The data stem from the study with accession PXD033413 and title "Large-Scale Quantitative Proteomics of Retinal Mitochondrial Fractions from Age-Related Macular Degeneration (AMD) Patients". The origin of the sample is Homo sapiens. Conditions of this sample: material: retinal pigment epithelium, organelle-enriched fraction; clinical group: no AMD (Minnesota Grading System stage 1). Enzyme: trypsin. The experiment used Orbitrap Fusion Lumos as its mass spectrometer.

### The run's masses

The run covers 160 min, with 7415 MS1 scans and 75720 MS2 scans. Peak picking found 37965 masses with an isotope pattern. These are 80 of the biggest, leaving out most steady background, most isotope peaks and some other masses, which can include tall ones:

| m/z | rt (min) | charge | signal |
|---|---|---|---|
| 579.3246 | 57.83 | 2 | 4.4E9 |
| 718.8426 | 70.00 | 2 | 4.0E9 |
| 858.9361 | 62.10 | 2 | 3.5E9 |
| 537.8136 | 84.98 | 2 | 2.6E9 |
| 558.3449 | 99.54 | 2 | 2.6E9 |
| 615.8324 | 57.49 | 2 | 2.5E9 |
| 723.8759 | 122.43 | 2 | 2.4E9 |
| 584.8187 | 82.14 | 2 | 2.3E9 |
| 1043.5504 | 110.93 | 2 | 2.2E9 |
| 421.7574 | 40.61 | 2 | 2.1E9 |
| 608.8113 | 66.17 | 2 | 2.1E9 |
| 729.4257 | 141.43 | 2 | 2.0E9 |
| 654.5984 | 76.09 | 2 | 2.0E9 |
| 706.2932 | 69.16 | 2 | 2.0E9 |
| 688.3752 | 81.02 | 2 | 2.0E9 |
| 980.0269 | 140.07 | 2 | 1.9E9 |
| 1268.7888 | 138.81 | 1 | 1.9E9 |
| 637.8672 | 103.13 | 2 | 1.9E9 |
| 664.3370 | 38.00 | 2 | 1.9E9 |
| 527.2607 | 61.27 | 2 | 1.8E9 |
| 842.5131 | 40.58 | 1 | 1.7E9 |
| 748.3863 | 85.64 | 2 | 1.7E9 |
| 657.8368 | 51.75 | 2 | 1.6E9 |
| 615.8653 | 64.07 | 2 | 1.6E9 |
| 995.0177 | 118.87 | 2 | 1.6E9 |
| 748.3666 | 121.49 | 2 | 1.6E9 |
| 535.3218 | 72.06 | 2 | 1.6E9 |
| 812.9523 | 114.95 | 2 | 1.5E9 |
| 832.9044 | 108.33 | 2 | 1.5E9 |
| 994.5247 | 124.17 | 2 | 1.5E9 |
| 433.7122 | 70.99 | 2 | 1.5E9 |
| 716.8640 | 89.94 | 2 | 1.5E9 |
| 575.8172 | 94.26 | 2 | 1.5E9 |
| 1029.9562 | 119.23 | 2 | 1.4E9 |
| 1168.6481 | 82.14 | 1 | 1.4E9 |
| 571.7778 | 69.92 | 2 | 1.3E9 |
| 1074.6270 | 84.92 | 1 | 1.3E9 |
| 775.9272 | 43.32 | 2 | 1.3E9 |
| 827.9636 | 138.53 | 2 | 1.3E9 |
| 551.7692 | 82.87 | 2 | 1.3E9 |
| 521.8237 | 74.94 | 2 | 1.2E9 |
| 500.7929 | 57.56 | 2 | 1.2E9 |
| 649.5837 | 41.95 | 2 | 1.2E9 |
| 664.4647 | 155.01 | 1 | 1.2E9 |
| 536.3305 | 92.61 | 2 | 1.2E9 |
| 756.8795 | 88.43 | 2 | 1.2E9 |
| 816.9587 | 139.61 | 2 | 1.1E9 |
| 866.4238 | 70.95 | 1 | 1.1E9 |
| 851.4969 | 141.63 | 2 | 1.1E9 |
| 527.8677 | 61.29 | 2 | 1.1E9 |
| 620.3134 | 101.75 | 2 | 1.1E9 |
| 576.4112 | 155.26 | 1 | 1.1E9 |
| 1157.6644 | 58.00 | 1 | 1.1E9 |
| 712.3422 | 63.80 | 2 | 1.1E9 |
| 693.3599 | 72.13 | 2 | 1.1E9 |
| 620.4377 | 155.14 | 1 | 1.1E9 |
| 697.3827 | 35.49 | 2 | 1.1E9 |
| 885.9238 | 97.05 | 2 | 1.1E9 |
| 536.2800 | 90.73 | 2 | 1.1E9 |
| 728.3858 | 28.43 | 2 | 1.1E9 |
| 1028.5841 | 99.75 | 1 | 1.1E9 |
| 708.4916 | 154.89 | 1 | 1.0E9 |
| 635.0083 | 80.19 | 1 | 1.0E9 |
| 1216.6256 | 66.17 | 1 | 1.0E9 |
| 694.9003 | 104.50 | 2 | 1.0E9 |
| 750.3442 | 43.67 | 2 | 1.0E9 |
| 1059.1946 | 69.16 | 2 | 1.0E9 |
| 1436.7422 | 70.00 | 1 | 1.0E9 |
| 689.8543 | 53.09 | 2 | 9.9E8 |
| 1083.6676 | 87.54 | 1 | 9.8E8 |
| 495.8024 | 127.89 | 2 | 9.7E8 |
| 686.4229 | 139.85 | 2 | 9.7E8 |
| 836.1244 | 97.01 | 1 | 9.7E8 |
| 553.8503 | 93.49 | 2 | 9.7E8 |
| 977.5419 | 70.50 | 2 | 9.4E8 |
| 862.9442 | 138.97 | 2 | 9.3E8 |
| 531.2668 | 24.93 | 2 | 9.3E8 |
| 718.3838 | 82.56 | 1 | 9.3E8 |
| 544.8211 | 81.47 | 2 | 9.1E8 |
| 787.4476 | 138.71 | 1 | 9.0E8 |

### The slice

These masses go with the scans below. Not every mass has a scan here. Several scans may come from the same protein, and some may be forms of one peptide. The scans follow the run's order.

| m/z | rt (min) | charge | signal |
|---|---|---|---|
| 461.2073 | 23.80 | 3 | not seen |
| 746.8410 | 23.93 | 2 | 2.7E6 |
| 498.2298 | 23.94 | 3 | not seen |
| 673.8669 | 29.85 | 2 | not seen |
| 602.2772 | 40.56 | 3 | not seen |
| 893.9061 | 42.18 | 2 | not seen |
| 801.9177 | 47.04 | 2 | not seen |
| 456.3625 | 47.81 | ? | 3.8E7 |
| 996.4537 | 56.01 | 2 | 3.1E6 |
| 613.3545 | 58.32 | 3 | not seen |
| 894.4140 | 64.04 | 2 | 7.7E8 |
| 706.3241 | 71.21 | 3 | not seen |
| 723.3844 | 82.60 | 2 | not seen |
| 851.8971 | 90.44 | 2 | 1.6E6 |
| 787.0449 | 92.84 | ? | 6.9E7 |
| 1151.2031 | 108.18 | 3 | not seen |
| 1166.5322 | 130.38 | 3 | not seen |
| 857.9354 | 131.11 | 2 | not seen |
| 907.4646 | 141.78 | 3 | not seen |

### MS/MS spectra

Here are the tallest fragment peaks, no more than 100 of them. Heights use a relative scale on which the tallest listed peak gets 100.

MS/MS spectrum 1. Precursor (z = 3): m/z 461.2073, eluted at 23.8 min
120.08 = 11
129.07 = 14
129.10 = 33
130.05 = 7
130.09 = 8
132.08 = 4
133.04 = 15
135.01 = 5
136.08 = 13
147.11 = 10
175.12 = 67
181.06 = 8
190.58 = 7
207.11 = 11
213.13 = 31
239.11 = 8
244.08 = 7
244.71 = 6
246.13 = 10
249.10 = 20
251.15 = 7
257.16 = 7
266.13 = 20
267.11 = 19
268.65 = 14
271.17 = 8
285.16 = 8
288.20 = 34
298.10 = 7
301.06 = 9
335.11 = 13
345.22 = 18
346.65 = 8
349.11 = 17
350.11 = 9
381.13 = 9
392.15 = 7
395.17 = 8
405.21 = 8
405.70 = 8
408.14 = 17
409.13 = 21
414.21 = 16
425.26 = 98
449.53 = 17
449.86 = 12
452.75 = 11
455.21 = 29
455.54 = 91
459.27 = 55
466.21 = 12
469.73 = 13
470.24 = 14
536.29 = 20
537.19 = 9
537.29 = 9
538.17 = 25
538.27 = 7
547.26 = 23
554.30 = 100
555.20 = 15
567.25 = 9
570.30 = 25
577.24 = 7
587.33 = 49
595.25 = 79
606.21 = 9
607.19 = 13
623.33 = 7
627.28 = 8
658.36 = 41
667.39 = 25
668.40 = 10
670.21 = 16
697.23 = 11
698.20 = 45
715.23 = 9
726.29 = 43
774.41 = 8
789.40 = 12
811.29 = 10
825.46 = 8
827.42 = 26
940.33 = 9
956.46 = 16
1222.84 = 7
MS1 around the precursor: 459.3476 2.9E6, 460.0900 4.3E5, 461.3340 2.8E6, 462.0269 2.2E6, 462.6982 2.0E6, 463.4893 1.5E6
Rank 1: QC[Carbamidomethyl]HEC[Carbamidomethyl]IEHIR - 0.99
Protein: Probable serine carboxypeptidase CPVL (CPVL, Q9H3G5)
Explained peaks:
y1	175.12
y2	288.20
y3	425.26
y3++	213.13
y4	554.30
y5	667.39
y6	827.42
y6++	414.21
y7	956.46
y8++	547.26
y9++	627.28
b4	555.20
b5	715.23
y2-NH3	271.17
y4-H2O	536.29
y4-H2O++	268.65
y6-H2O++	405.21
y6-NH3++	405.70
y7-H2O++	469.73
b3-H2O	408.14
b3-NH3	409.13
b4-H2O	537.19
b4-NH3	538.17
b5-H2O	697.23
b5-NH3	698.20
b5-H2O++	349.11
b6-NH3	811.29
b7-NH3	940.33
b9-H2O++	595.25
p-H2O+++	455.21
p-NH3+++	455.54
int(HE-CO)	239.11
int(HE-H2O)	249.10
int(HI)	251.15
int(HE)	267.11
int(C[Carbamidomethyl]H)	298.10
immonium C(cam)	133.04
Probable second peptide in the scan: HQEAEMAQNAVR, 3+, precursor 461.88. Ions: b2 266.13, y3 345.22, b3 395.17, y4 459.27, b4 466.21, y5 587.33, y6 658.36, b6 726.29, y7 789.40

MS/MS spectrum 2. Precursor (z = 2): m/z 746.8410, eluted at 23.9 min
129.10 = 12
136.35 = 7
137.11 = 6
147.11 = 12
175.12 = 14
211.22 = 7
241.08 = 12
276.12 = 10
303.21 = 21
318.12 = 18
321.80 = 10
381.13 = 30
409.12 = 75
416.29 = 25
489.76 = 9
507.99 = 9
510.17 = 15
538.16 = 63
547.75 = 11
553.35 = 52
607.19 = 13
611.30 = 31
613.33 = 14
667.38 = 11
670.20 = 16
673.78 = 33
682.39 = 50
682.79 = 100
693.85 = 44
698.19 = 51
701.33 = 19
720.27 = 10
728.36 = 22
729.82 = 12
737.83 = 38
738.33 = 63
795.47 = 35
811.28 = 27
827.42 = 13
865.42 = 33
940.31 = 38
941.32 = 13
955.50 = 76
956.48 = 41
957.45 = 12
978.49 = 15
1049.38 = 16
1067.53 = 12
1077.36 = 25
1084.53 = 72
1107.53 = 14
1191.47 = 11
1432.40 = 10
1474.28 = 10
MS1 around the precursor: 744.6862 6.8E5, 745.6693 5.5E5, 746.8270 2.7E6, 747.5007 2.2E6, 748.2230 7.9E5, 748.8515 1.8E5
Rank 1: [Gln->pyro-Glu]-QC[Carbamidomethyl]HEC[Carbamidomethyl]IEHIRK - 0.99
Protein: Probable serine carboxypeptidase CPVL (CPVL, Q9H3G5)
Explained peaks:
y1	147.11
y2	303.21
y3	416.29
y4	553.35
y5	682.39
y6	795.47
y7	955.50
y8	1084.53
y9++	611.30
b3	409.12
b4	538.16
b5	698.19
b6	811.28
b7	940.31
b10++	673.78
y1-H2O	129.10
a3	381.13
a4	510.17
a5	670.20
p-H2O++	737.83
p-NH3++	738.33
Probable second peptide in the scan: EEQELHDIHSTR, 2+, precursor 747.35. Ions: y1 175.12, y5 613.33, y6 728.36, y7 865.42, y9 1107.53

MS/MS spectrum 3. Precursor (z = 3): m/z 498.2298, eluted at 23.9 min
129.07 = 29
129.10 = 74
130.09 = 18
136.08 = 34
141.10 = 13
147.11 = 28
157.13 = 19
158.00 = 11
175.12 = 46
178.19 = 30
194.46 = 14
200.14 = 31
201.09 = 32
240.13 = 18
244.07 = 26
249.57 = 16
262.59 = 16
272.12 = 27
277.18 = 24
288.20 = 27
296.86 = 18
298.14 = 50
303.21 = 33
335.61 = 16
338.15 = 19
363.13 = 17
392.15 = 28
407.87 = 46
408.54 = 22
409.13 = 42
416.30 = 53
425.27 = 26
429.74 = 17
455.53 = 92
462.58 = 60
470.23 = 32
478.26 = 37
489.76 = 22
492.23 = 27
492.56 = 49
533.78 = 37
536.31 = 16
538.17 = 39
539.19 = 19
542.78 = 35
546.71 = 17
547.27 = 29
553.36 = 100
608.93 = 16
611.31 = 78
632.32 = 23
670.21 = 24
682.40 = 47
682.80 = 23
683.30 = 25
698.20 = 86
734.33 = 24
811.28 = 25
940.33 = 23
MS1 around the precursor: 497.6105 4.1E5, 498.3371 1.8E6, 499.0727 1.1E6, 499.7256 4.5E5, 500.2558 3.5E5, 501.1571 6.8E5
The same neutral mass as scan 2, in a different charge state and at about the same time. Recurring here: that scan's b6, b7, y1, y2, y3, y4, y5 and y9++.
Rank 1: [Gln->pyro-Glu]-QC[Carbamidomethyl]HEC[Carbamidomethyl]IEHIRK - 0.99
Protein: Probable serine carboxypeptidase CPVL (CPVL, Q9H3G5)
Explained peaks:
y1	147.11
y2	303.21
y3	416.30
y4	553.36
y4++	277.18
y5	682.40
y7++	478.26
y8++	542.78
y9++	611.31
y9+++	407.87
b3	409.13
b4	538.17
b5	698.20
b6	811.28
b7	940.33
b8++	539.19
y1-H2O	129.10
y1-NH3	130.09
y3-NH3++	200.14
y8-H2O++	533.78
a2	244.07
a5	670.21
p-H2O+++	492.23
p-NH3+++	492.56

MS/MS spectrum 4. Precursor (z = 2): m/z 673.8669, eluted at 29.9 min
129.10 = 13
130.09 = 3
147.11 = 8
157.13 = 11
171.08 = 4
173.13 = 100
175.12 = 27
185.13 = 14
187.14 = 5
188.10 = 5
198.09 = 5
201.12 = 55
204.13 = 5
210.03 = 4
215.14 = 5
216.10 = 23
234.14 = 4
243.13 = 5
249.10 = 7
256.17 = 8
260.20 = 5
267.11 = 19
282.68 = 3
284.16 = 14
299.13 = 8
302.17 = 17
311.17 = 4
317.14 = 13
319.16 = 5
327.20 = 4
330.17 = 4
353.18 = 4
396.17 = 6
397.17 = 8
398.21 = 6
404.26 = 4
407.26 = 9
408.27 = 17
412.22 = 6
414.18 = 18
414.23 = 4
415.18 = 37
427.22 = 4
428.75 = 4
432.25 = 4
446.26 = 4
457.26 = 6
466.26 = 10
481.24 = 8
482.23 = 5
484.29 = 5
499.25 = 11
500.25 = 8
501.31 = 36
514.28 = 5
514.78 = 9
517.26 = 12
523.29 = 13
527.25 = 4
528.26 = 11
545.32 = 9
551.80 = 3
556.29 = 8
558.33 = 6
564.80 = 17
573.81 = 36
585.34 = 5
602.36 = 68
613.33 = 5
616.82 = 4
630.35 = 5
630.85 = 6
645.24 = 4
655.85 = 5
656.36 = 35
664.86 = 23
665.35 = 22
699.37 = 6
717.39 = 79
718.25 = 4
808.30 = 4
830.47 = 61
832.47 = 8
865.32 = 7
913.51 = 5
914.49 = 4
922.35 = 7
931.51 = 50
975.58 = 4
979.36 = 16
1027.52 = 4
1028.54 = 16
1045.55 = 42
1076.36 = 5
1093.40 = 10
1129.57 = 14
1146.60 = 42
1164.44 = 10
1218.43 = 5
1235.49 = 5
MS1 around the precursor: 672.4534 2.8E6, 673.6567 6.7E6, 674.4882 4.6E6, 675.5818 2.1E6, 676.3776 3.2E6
Rank 1: SLTNTLDTPTKR - 0.99
Protein: Hydroxysteroid dehydrogenase-like protein 2 (HSDL2, Q6YN16)
Explained peaks:
y1	175.12
y3	404.26
y4	501.31
y5	602.36
y6	717.39
y7	830.47
y8	931.51
y8++	466.26
y9	1045.55
y9++	523.29
y10	1146.60
y10++	573.81
b2	201.12
b3	302.17
b5	517.26
b6	630.35
y4-NH3	484.29
y5-NH3	585.34
y6-H2O	699.37
y8-H2O	913.51
y8-NH3	914.49
y8-H2O++	457.26
y9-NH3	1028.54
y9-H2O++	514.28
y9-NH3++	514.78
y10-NH3	1129.57
y10-H2O++	564.80
b3-H2O	284.16
b4-H2O	398.21
b5-H2O	499.25
b6-NH3	613.33
a2	173.13
p-H2O++	664.86
p-NH3++	665.35
int(LT-CO)	187.14
int(TN-CO)	188.10
int(TN-H2O)	198.09
int(LT)	215.14
int(TN)	216.10
int(TNT-H2O)	299.13
int(TNT)	317.14
int(PTK)	327.20
int(DTPT)	415.18
int(LDTP)	427.22

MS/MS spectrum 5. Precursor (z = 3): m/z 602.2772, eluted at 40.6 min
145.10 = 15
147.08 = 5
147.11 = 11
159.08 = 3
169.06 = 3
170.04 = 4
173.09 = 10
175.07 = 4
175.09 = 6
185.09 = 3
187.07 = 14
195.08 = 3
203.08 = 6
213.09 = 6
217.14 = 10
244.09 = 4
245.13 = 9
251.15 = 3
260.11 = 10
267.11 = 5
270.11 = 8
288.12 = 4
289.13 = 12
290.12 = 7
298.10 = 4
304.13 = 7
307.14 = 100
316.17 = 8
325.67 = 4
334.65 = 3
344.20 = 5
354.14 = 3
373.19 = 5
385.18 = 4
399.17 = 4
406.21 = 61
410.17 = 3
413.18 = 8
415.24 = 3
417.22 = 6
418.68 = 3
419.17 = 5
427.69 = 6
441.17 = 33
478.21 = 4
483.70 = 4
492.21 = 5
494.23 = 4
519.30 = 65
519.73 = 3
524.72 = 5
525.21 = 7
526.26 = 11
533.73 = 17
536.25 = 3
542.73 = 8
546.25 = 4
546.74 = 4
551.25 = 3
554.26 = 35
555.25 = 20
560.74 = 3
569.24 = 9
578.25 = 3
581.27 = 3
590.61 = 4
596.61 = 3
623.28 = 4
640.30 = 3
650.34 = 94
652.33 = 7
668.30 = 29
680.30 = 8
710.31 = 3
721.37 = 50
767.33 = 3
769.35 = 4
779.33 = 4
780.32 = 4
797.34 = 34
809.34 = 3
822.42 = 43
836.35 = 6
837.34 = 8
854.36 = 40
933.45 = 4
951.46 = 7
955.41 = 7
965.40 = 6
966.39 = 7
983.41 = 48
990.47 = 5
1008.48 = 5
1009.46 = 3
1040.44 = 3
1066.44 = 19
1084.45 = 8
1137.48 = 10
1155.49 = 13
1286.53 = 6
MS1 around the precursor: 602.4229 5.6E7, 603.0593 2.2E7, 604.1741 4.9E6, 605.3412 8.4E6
Rank 1: SSEHINEGETAMLVC[Carbamidomethyl]K - 0.99
Protein: Basigin (BSG, P35613)
Explained peaks:
y1	147.11
y2	307.14
y3	406.21
y4	519.30
y5	650.34
y5++	325.67
y6	721.37
y7	822.42
y8	951.46
y9	1008.48
b2	175.07
b4	441.17
b5	554.26
b6	668.30
b6++	334.65
b7	797.34
b7++	399.17
b8	854.36
b8++	427.69
b9	983.41
b9++	492.21
b10	1084.45
b10++	542.73
b11	1155.49
b11++	578.25
b12	1286.53
y2-H2O	289.13
y2-NH3	290.12
y8-H2O	933.45
y9-H2O	990.47
b5-H2O	536.25
b7-H2O	779.33
b7-NH3	780.32
b8-H2O	836.35
b8-NH3	837.34
b8-H2O++	418.68
b8-NH3++	419.17
b9-H2O	965.40
b9-NH3	966.39
b9-NH3++	483.70
b10-H2O	1066.44
b10-H2O++	533.73
b11-H2O	1137.48
b11-H2O++	569.24
a2	147.08
a4	413.18
a5	526.26
a6	640.30
a7	769.35
a9	955.41
int(TA-CO)	145.10
int(EG-CO)	159.08
int(EG-H2O)	169.06
int(TA)	173.09
int(AM-CO)	175.09
int(EG)	187.07
int(AM)	203.08
int(ML-CO)	217.14
int(NE)	244.09
int(ML)	245.13
int(HI)	251.15
int(VC[Carbamidomethyl])	260.11
int(EH)	267.11
int(GET-H2O)	270.11
int(GET)	288.12
int(TAM)	304.13
int(AML)	316.17
int(MLV)	344.20
int(SEH)	354.14
int(LVC[Carbamidomethyl])	373.19
int(AMLV)	415.24
int(TAML)	417.22
int(EHIN)	494.23

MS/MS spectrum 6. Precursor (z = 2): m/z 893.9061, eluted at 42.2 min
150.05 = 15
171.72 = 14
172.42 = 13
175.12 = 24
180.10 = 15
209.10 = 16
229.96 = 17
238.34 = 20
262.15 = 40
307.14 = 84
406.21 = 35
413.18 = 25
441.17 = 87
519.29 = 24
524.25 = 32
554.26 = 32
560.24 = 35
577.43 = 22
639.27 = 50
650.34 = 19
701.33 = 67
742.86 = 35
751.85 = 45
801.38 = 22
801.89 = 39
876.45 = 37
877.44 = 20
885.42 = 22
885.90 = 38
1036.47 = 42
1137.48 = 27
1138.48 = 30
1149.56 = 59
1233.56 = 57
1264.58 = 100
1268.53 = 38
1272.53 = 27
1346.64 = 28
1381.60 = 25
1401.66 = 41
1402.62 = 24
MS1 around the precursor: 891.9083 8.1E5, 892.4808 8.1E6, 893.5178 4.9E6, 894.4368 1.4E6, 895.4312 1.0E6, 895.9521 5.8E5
Rank 1: SSEHINEGET[Dehydrated]AMLVC[Carbamidomethyl]K - 0.20 / SSEHINE[Dehydrated]GETAMLVC[Carbamidomethyl]K - 0.10 / SSEHINEGE[Dehydrated]TAMLVC[Carbamidomethyl]K - 0.10
Same sequence; the site is what is uncertain.
Protein: Basigin (BSG, P35613), if the peptide is right
Explained peaks under the best match:
y2	307.14
y3	406.21
y4	519.29
y5	650.34
y11	1233.56
y12	1346.64
b4	441.17
b5	554.26
b11	1137.48
b12	1268.53
b13	1381.60
b11-H2O++	560.24
a4	413.18
b11 isotope	1138.48

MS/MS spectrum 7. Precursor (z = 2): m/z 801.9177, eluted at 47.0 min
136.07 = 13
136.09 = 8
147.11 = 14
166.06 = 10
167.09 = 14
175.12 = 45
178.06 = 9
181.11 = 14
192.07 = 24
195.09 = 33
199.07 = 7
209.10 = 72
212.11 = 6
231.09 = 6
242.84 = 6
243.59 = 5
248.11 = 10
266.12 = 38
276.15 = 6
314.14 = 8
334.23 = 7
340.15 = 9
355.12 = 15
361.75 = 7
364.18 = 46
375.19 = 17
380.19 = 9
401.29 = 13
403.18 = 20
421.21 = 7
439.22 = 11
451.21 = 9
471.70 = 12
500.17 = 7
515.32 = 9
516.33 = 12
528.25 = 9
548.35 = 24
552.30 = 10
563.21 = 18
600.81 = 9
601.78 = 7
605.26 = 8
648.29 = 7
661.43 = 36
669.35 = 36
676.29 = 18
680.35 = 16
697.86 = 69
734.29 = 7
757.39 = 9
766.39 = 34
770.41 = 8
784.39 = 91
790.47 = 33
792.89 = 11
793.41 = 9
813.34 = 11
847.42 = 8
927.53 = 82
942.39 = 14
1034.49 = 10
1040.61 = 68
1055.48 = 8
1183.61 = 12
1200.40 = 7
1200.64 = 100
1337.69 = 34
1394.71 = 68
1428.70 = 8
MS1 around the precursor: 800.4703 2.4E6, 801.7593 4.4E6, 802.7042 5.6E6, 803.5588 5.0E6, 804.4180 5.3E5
Rank 1: AHGHC[Carbamidomethyl]LHEIFLLR - 0.99
Protein: Alkyldihydroxyacetonephosphate synthase, peroxisomal (AGPS, O00116)
Explained peaks:
y1	175.12
y3	401.29
y4	548.35
y5	661.43
y6	790.47
y7	927.53
y8	1040.61
y9	1200.64
y10	1337.69
y10++	669.35
y11	1394.71
y11++	697.86
y12++	766.39
b2	209.10
b3	266.12
b4	403.18
b5	563.21
b6	676.29
b7	813.34
b8	942.39
b8++	471.70
b9	1055.48
b10++	601.78
b12	1428.70
y9-NH3	1183.61
y12-H2O++	757.39
b3-H2O	248.11
a2	181.11
a4	375.19
int(HG-CO)	167.09
int(HG)	195.09
int(GHC[Carbamidomethyl])	355.12
int(LHE)	380.19

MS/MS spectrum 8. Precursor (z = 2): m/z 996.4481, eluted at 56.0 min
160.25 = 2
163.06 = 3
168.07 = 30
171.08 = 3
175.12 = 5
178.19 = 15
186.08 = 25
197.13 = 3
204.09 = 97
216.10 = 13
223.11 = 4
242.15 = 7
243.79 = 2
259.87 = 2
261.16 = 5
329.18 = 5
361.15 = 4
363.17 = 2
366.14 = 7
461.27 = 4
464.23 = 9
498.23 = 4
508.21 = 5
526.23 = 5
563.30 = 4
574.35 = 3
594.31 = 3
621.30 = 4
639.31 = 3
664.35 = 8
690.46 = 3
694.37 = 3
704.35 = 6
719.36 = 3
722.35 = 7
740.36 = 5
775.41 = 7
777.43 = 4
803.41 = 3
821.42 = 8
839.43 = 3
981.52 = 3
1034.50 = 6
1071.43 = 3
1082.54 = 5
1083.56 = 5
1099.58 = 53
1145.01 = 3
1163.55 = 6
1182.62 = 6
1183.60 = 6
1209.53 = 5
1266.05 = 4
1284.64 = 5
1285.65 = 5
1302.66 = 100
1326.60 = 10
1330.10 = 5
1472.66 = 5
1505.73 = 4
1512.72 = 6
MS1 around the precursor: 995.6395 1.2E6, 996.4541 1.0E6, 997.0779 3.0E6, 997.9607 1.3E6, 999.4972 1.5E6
Rank 1: SYAGFLTVN[Glycan:HexNAc2Hex3]K - 0.90
Protein: Probable serine carboxypeptidase CPVL (CPVL, Q9H3G5)
Explained peaks:
y2	261.16
y4	461.27
y5	574.35
b5	526.23
b6	639.31
b7	740.36
b8	839.43
b4-H2O	361.15
b5-H2O	508.21
b6-H2O	621.30
b7-H2O	722.35
b8-H2O	821.42
a2	223.11
a5	498.23
HexNAc-2H2O	168.07
HexNAc-H2O	186.08
HexNAc	204.09
HexHexNAc	366.14
Y0	1099.58
Y1	1302.66
Y2	1505.73

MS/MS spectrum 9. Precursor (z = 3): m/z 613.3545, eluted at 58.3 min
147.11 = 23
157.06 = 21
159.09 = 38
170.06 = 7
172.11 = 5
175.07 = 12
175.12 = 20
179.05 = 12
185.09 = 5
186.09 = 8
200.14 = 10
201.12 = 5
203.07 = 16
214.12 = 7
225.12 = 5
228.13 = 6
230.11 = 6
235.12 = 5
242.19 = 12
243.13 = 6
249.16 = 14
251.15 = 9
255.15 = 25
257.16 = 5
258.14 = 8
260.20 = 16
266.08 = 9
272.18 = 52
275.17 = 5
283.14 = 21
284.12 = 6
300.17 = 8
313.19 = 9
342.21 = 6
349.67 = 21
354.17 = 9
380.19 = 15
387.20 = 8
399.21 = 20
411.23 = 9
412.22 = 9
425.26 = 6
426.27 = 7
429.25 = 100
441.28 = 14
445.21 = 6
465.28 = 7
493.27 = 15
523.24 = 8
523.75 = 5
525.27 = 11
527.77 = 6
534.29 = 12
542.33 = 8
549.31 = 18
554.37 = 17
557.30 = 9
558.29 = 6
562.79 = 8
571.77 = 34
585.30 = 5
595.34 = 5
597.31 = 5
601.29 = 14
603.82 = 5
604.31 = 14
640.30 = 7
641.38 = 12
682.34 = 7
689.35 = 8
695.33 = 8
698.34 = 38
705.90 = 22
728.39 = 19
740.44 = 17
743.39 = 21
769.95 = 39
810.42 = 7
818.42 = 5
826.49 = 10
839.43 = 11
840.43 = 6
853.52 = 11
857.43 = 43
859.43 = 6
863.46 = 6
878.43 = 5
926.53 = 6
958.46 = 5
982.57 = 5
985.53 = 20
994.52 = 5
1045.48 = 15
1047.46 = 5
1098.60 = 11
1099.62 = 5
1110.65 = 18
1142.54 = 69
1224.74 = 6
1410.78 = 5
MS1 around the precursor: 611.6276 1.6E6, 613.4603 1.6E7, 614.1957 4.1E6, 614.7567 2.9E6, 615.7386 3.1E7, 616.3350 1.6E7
Rank 1: WLKGGVVLKEDALPGQK - 0.99
Protein: Basigin (BSG, P35613)
Explained peaks:
y1	147.11
y2	275.17
y4	429.25
y5	542.33
y7	728.39
y8	857.43
y9	985.53
y9++	493.27
y10	1098.60
y14	1410.78
y14++	705.90
y15++	769.95
y16++	826.49
b2	300.17
b6	641.38
b7	740.44
b8	853.52
b10	1110.65
y2-H2O	257.16
y2-NH3	258.14
y4-NH3	412.22
y8-H2O	839.43
b3-NH3	411.23
a2	272.18
int(GGV)	214.12
int(PGQ)	283.14
int(GGVV)	313.19
int(KGGV)	342.21
immonium W	159.09

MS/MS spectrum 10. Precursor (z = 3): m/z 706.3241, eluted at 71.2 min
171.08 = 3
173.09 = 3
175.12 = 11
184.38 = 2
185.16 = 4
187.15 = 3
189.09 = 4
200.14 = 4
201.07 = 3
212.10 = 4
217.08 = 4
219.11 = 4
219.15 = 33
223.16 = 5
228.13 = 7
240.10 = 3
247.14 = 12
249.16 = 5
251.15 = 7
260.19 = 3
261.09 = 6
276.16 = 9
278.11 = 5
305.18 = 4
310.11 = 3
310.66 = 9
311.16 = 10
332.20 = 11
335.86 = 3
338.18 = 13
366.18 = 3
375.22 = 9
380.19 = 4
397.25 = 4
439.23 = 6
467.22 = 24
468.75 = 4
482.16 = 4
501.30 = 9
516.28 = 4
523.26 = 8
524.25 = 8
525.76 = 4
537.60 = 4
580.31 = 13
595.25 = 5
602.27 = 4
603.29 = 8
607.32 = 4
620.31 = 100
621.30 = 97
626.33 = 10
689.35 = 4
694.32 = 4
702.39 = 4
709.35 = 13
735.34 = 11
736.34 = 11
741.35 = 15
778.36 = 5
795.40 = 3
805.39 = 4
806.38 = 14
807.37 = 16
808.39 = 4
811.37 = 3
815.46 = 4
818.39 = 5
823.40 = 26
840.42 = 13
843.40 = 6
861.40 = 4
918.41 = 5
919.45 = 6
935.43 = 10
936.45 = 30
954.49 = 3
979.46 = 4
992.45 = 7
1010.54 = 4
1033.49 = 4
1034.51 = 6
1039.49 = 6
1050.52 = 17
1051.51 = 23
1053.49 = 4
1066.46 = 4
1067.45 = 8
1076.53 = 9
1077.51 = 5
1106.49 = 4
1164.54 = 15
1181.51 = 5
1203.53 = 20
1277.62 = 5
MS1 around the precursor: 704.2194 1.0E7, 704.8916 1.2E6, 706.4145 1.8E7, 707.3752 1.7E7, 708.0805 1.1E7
Rank 1: SELHIENLN[Deamidated]MEADPGQYR - 0.98
Protein: Basigin (BSG, P35613)
Explained peaks:
y1	175.12
y2	338.18
y4	523.26
y5	620.31
y5++	310.66
y6	735.34
y7	806.38
y8	935.43
y9	1066.46
b2	217.08
b4	467.22
b5	580.31
b6	709.35
b7	823.40
b8++	468.75
b9	1051.51
y5-NH3	603.29
b7-H2O	805.39
b8-NH3	919.45
b9-H2O	1033.49
b10-H2O	1164.54
a2	189.09
a4	439.23
a7	795.40
int(ELH)	380.19

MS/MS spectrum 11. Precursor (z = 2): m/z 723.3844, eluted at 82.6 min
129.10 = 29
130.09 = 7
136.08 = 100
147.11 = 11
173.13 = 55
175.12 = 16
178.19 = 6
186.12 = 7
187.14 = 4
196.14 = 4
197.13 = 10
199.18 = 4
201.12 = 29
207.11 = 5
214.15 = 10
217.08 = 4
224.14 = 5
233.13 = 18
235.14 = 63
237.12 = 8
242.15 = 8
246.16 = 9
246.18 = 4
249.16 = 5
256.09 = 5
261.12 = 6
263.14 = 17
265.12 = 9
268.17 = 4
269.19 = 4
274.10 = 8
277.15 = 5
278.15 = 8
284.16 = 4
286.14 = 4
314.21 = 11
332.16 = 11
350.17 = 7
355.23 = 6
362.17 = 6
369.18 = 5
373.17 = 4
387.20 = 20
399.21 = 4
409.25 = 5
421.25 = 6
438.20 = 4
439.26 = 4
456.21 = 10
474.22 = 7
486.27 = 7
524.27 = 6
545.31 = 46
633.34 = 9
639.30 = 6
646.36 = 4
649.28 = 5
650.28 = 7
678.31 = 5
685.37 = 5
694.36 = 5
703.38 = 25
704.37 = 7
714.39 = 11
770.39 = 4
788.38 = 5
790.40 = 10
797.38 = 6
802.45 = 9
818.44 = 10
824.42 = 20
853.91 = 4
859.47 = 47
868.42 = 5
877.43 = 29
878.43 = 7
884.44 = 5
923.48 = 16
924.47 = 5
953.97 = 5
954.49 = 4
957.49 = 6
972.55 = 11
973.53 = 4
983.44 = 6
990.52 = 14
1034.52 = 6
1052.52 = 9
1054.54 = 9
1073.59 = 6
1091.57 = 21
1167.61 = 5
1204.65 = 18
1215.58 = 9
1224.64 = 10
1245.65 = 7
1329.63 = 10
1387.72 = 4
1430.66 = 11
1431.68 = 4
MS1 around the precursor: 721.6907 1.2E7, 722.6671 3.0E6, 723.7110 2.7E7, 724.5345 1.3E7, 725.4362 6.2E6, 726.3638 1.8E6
Rank 1: SLGDTIGVGTPGIMK - 0.99
Protein: Hydroxymethylglutaryl-CoA lyase, mitochondrial (HMGCL, P35914)
Explained peaks:
y1	147.11
y2	278.15
y5	545.31
y6	646.36
y7	703.38
y8	802.45
y9	859.47
y10	972.55
y11	1073.59
y13	1245.65
b2	201.12
b4	373.17
b5	474.22
y1-H2O	129.10
y1-NH3	130.09
y2-NH3	261.12
y7-H2O	685.37
b5-H2O	456.21
a2	173.13
p-H2O++	714.39
int(GDT-H2O)	256.09
int(PGI)	268.17
int(GDT)	274.10
int(LGD)	286.14
int(PGIM)	399.21

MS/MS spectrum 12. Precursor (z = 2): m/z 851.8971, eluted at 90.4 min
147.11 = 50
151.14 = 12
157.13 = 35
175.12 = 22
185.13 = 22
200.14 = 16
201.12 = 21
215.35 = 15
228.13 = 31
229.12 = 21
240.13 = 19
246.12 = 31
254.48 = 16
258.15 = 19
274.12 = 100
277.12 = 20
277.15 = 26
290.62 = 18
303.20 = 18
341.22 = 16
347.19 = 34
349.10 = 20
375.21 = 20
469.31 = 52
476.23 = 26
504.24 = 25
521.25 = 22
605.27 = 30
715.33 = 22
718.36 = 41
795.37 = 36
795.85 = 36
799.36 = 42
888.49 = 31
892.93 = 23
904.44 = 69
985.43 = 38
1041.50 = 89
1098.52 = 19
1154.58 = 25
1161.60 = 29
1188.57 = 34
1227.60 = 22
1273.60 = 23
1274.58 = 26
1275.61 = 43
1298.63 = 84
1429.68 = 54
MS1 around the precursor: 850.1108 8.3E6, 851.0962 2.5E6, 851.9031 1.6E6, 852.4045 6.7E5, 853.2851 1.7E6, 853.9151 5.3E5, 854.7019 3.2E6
Rank 1: LC[Carbamidomethyl]MGSLHWLEEAEK - 0.99
Protein: Tetratricopeptide repeat protein 7B (TTC7B, Q86TV6)
Explained peaks:
y1	147.11
y3	347.19
y4	476.23
y5	605.27
y6	718.36
y7	904.44
y8	1041.50
y8++	521.25
y9	1154.58
y11	1298.63
y12	1429.68
y13++	795.37
b2	274.12
b7	799.36
b8	985.43
b9	1098.52
y2-H2O	258.15
a2	246.12
int(SL)	201.12
int(C[Carbamidomethyl]MG)	349.10

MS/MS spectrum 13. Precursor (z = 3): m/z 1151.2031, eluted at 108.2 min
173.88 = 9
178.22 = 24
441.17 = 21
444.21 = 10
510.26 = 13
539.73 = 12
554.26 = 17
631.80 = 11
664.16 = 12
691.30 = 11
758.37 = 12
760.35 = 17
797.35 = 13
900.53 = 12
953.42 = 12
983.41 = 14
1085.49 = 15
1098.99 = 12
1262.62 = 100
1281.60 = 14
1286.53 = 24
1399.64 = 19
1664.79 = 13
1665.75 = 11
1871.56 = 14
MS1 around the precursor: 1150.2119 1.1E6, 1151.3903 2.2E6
Rank 1: SSEHINEGETAMLVC[Carbamidomethyl]KSESVPPVTDWAWYK via the M+1 peak - 0.90
Protein: Basigin (BSG, P35613)
Explained peaks:
y10	1262.62
y10++	631.80
y14	1664.79
b4	441.17
b5	554.26
b7	797.35
b9	983.41
b12	1286.53
b13	1399.64
b13-H2O++	691.30
int(PPVTD)	510.26

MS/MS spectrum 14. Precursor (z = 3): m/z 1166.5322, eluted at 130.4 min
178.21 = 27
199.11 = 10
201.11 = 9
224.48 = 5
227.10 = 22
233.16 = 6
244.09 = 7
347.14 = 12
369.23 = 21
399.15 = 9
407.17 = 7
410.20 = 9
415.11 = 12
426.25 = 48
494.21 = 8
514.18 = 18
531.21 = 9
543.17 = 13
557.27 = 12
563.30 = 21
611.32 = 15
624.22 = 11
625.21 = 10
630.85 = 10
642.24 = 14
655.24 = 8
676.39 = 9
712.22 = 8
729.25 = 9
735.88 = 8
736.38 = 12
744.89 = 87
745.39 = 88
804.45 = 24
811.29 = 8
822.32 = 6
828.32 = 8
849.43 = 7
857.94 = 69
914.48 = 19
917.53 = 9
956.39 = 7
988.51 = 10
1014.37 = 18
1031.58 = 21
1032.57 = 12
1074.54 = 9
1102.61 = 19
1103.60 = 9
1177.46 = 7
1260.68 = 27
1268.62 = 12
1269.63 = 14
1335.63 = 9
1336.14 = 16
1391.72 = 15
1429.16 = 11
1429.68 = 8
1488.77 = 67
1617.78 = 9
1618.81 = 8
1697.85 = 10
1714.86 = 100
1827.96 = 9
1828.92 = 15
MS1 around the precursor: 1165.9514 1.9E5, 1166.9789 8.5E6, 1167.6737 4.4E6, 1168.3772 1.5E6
Rank 1: VDSD[Dehydrated]DQWGEYSC[Carbamidomethyl]VFLPEPMGTANIQLHGPPR - 0.30 / VD[Dehydrated]SDDQWGEYSC[Carbamidomethyl]VFLPEPMGTANIQLHGPPR - 0.25 / VDSDD[Dehydrated]QWGEYSC[Carbamidomethyl]VFLPEPMGTANIQLHGPPR - 0.25 / VDS[Dehydrated]DDQWGEYSC[Carbamidomethyl]VFLPEPMGTANIQLHGPPR - 0.05
Same sequence; the site is what is uncertain.
Protein: Basigin (BSG, P35613)
Explained peaks under the best match:
y3	369.23
y4	426.25
y5	563.30
y6	676.39
y7	804.45
y8	917.53
y9	1031.58
y10	1102.61
y12	1260.68
y12++	630.85
y13	1391.72
y14	1488.77
y14++	744.89
y16	1714.86
y16++	857.94
y17	1827.96
y17++	914.48
b4	399.15
b5	514.18
b6	642.24
b7	828.32
b9	1014.37
b10	1177.46
y14-H2O++	735.88
y14-NH3++	736.38
y16-NH3	1697.85
y16-NH3++	849.43
b6-H2O	624.22
b6-NH3	625.21
b7-NH3	811.29
int(PE-CO)	199.11
int(PE)	227.10
int(DQ)	244.09
int(SC[Carbamidomethyl]V)	347.14
int(C[Carbamidomethyl]VF)	407.17
int(DSD[Dehydrated]D)	415.11
int(SC[Carbamidomethyl]VF)	494.21
y14++ isotope	745.39

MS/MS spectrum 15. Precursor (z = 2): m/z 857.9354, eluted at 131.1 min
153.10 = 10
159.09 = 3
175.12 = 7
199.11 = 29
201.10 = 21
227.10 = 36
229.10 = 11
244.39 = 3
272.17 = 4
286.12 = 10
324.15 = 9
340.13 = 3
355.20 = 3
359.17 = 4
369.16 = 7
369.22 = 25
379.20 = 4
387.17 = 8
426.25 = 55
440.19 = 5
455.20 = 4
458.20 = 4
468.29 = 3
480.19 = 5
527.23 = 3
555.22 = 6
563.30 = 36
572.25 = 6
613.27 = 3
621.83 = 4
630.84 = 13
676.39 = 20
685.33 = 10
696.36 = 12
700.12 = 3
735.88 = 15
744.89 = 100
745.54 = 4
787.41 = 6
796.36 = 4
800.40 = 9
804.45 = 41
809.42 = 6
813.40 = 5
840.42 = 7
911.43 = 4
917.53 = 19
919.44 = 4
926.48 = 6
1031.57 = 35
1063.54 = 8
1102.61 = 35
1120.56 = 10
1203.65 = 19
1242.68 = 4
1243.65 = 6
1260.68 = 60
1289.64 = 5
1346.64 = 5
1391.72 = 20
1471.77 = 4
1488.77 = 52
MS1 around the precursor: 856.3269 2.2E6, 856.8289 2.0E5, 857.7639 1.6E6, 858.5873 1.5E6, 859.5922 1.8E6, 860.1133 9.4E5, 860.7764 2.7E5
Rank 1: PEPMGTANIQLHGPPR - 0.99
Protein: Basigin (BSG, P35613)
Explained peaks:
y1	175.12
y2	272.17
y3	369.22
y4	426.25
y5	563.30
y6	676.39
y7	804.45
y8	917.53
y9	1031.57
y10	1102.61
y11	1203.65
y12	1260.68
y12++	630.84
y13	1391.72
y13++	696.36
y14	1488.77
y14++	744.89
y15++	809.42
b2	227.10
b3	324.15
b4	455.20
b6	613.27
b9	911.43
b12	1289.64
b13	1346.64
y7-NH3	787.41
y12-H2O	1242.68
y12-NH3	1243.65
y14-H2O++	735.88
y15-H2O++	800.40
a2	199.11
int(PM-CO)	201.10
int(PM)	229.10
int(PMG)	286.12
int(PMGT)	387.17
int(PMGTA)	458.20
int(PMGTAN)	572.25

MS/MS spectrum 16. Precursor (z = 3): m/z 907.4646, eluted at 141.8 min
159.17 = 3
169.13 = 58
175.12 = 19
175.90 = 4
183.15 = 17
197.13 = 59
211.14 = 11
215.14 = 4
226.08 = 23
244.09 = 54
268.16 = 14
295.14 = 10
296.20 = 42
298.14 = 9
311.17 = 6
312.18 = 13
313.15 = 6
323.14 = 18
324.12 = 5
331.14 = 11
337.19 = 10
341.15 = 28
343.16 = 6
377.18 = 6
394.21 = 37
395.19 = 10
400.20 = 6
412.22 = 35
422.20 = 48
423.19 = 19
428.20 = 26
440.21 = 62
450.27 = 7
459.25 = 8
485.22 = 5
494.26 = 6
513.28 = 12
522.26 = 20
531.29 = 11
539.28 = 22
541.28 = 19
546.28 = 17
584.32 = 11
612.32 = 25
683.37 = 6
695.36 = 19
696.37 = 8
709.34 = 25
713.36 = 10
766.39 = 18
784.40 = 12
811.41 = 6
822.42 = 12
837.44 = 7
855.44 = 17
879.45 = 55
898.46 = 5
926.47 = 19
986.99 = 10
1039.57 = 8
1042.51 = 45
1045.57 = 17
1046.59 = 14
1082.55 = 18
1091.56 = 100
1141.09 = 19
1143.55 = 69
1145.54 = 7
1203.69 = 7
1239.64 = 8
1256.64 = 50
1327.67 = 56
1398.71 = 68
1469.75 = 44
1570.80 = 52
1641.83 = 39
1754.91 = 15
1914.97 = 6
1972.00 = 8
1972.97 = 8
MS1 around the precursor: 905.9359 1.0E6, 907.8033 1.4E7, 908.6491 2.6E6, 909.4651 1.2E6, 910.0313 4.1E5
Rank 1: ENPVVPIGC[Carbamidomethyl]LATAAALTYGLYSFHR - 0.99
Protein: HIG1 domain family member 2A, mitochondrial (HIGD2A, Q9BW72)
Explained peaks:
y1	175.12
y2	312.18
y3	459.25
y4	546.28
y5	709.34
y6	822.42
y7	879.45
y8	1042.51
y9	1143.55
y10	1256.64
y11	1327.67
y12	1398.71
y13	1469.75
y14	1570.80
y15	1641.83
y16	1754.91
y20++	1091.56
y21++	1141.09
b2	244.09
b3	341.15
b4	440.21
b5	539.28
y20-H2O++	1082.55
b2-H2O	226.08
b3-H2O	323.14
b4-H2O	422.20
b4-NH3	423.19
b5-NH3	522.26
a4	412.22
int(PV-CO)	169.13
int(PI-CO)	183.15
int(PV)	197.13
int(PI)	211.14
int(LT)	215.14
int(PIG)	268.16
int(PVV)	296.20
int(NPV)	311.17
int(IGC[Carbamidomethyl])	331.14
int(PIGC[Carbamidomethyl])	428.20
int(PIGC[Carbamidomethyl]L)	541.28
int(PIGC[Carbamidomethyl]LA)	612.32

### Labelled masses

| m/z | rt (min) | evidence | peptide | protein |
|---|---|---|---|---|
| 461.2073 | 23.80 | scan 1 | QC[Carbamidomethyl]HEC[Carbamidomethyl]IEHIR | CPVL |
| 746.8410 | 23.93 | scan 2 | [Gln->pyro-Glu]-QC[Carbamidomethyl]HEC[Carbamidomethyl]IEHIRK | CPVL |
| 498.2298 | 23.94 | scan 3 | [Gln->pyro-Glu]-QC[Carbamidomethyl]HEC[Carbamidomethyl]IEHIRK | CPVL |
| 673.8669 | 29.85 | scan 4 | SLTNTLDTPTKR | HSDL2 |
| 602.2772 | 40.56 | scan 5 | SSEHINEGETAMLVC[Carbamidomethyl]K | BSG |
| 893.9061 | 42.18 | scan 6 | SSEHINEGET[Dehydrated]AMLVC[Carbamidomethyl]K (only a guess) | BSG, if the peptide is right |
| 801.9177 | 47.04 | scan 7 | AHGHC[Carbamidomethyl]LHEIFLLR | AGPS |
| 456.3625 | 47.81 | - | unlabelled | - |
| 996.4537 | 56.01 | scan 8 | SYAGFLTVN[Glycan:HexNAc2Hex3]K | CPVL |
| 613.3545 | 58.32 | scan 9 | WLKGGVVLKEDALPGQK | BSG |
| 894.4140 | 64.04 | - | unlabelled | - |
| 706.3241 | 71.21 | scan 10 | SELHIENLN[Deamidated]MEADPGQYR | BSG |
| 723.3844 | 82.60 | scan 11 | SLGDTIGVGTPGIMK | HMGCL |
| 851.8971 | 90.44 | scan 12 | LC[Carbamidomethyl]MGSLHWLEEAEK | TTC7B |
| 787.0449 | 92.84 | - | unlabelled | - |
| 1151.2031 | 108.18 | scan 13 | SSEHINEGETAMLVC[Carbamidomethyl]KSESVPPVTDWAWYK via the M+1 peak | BSG |
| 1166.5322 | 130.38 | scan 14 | VDSD[Dehydrated]DQWGEYSC[Carbamidomethyl]VFLPEPMGTANIQLHGPPR (site uncertain) | BSG |
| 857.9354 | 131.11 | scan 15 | PEPMGTANIQLHGPPR | BSG |
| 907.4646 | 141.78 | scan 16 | ENPVVPIGC[Carbamidomethyl]LATAAALTYGLYSFHR | HIGD2A |

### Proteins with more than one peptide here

- Scans 1, 2, 3 and 8: 3 peptides of Probable serine carboxypeptidase CPVL (CPVL, Q9H3G5). These scans cover residues 73-82 and 270-280 of its 476 residues.
- Scans 5, 9, 10, 13, 14 and 15: 6 peptides of Basigin (BSG, P35613). These scans cover residues 171-187, 192-222, 228-257 and 283-300 of its 385 residues. Scan 6 may belong here too.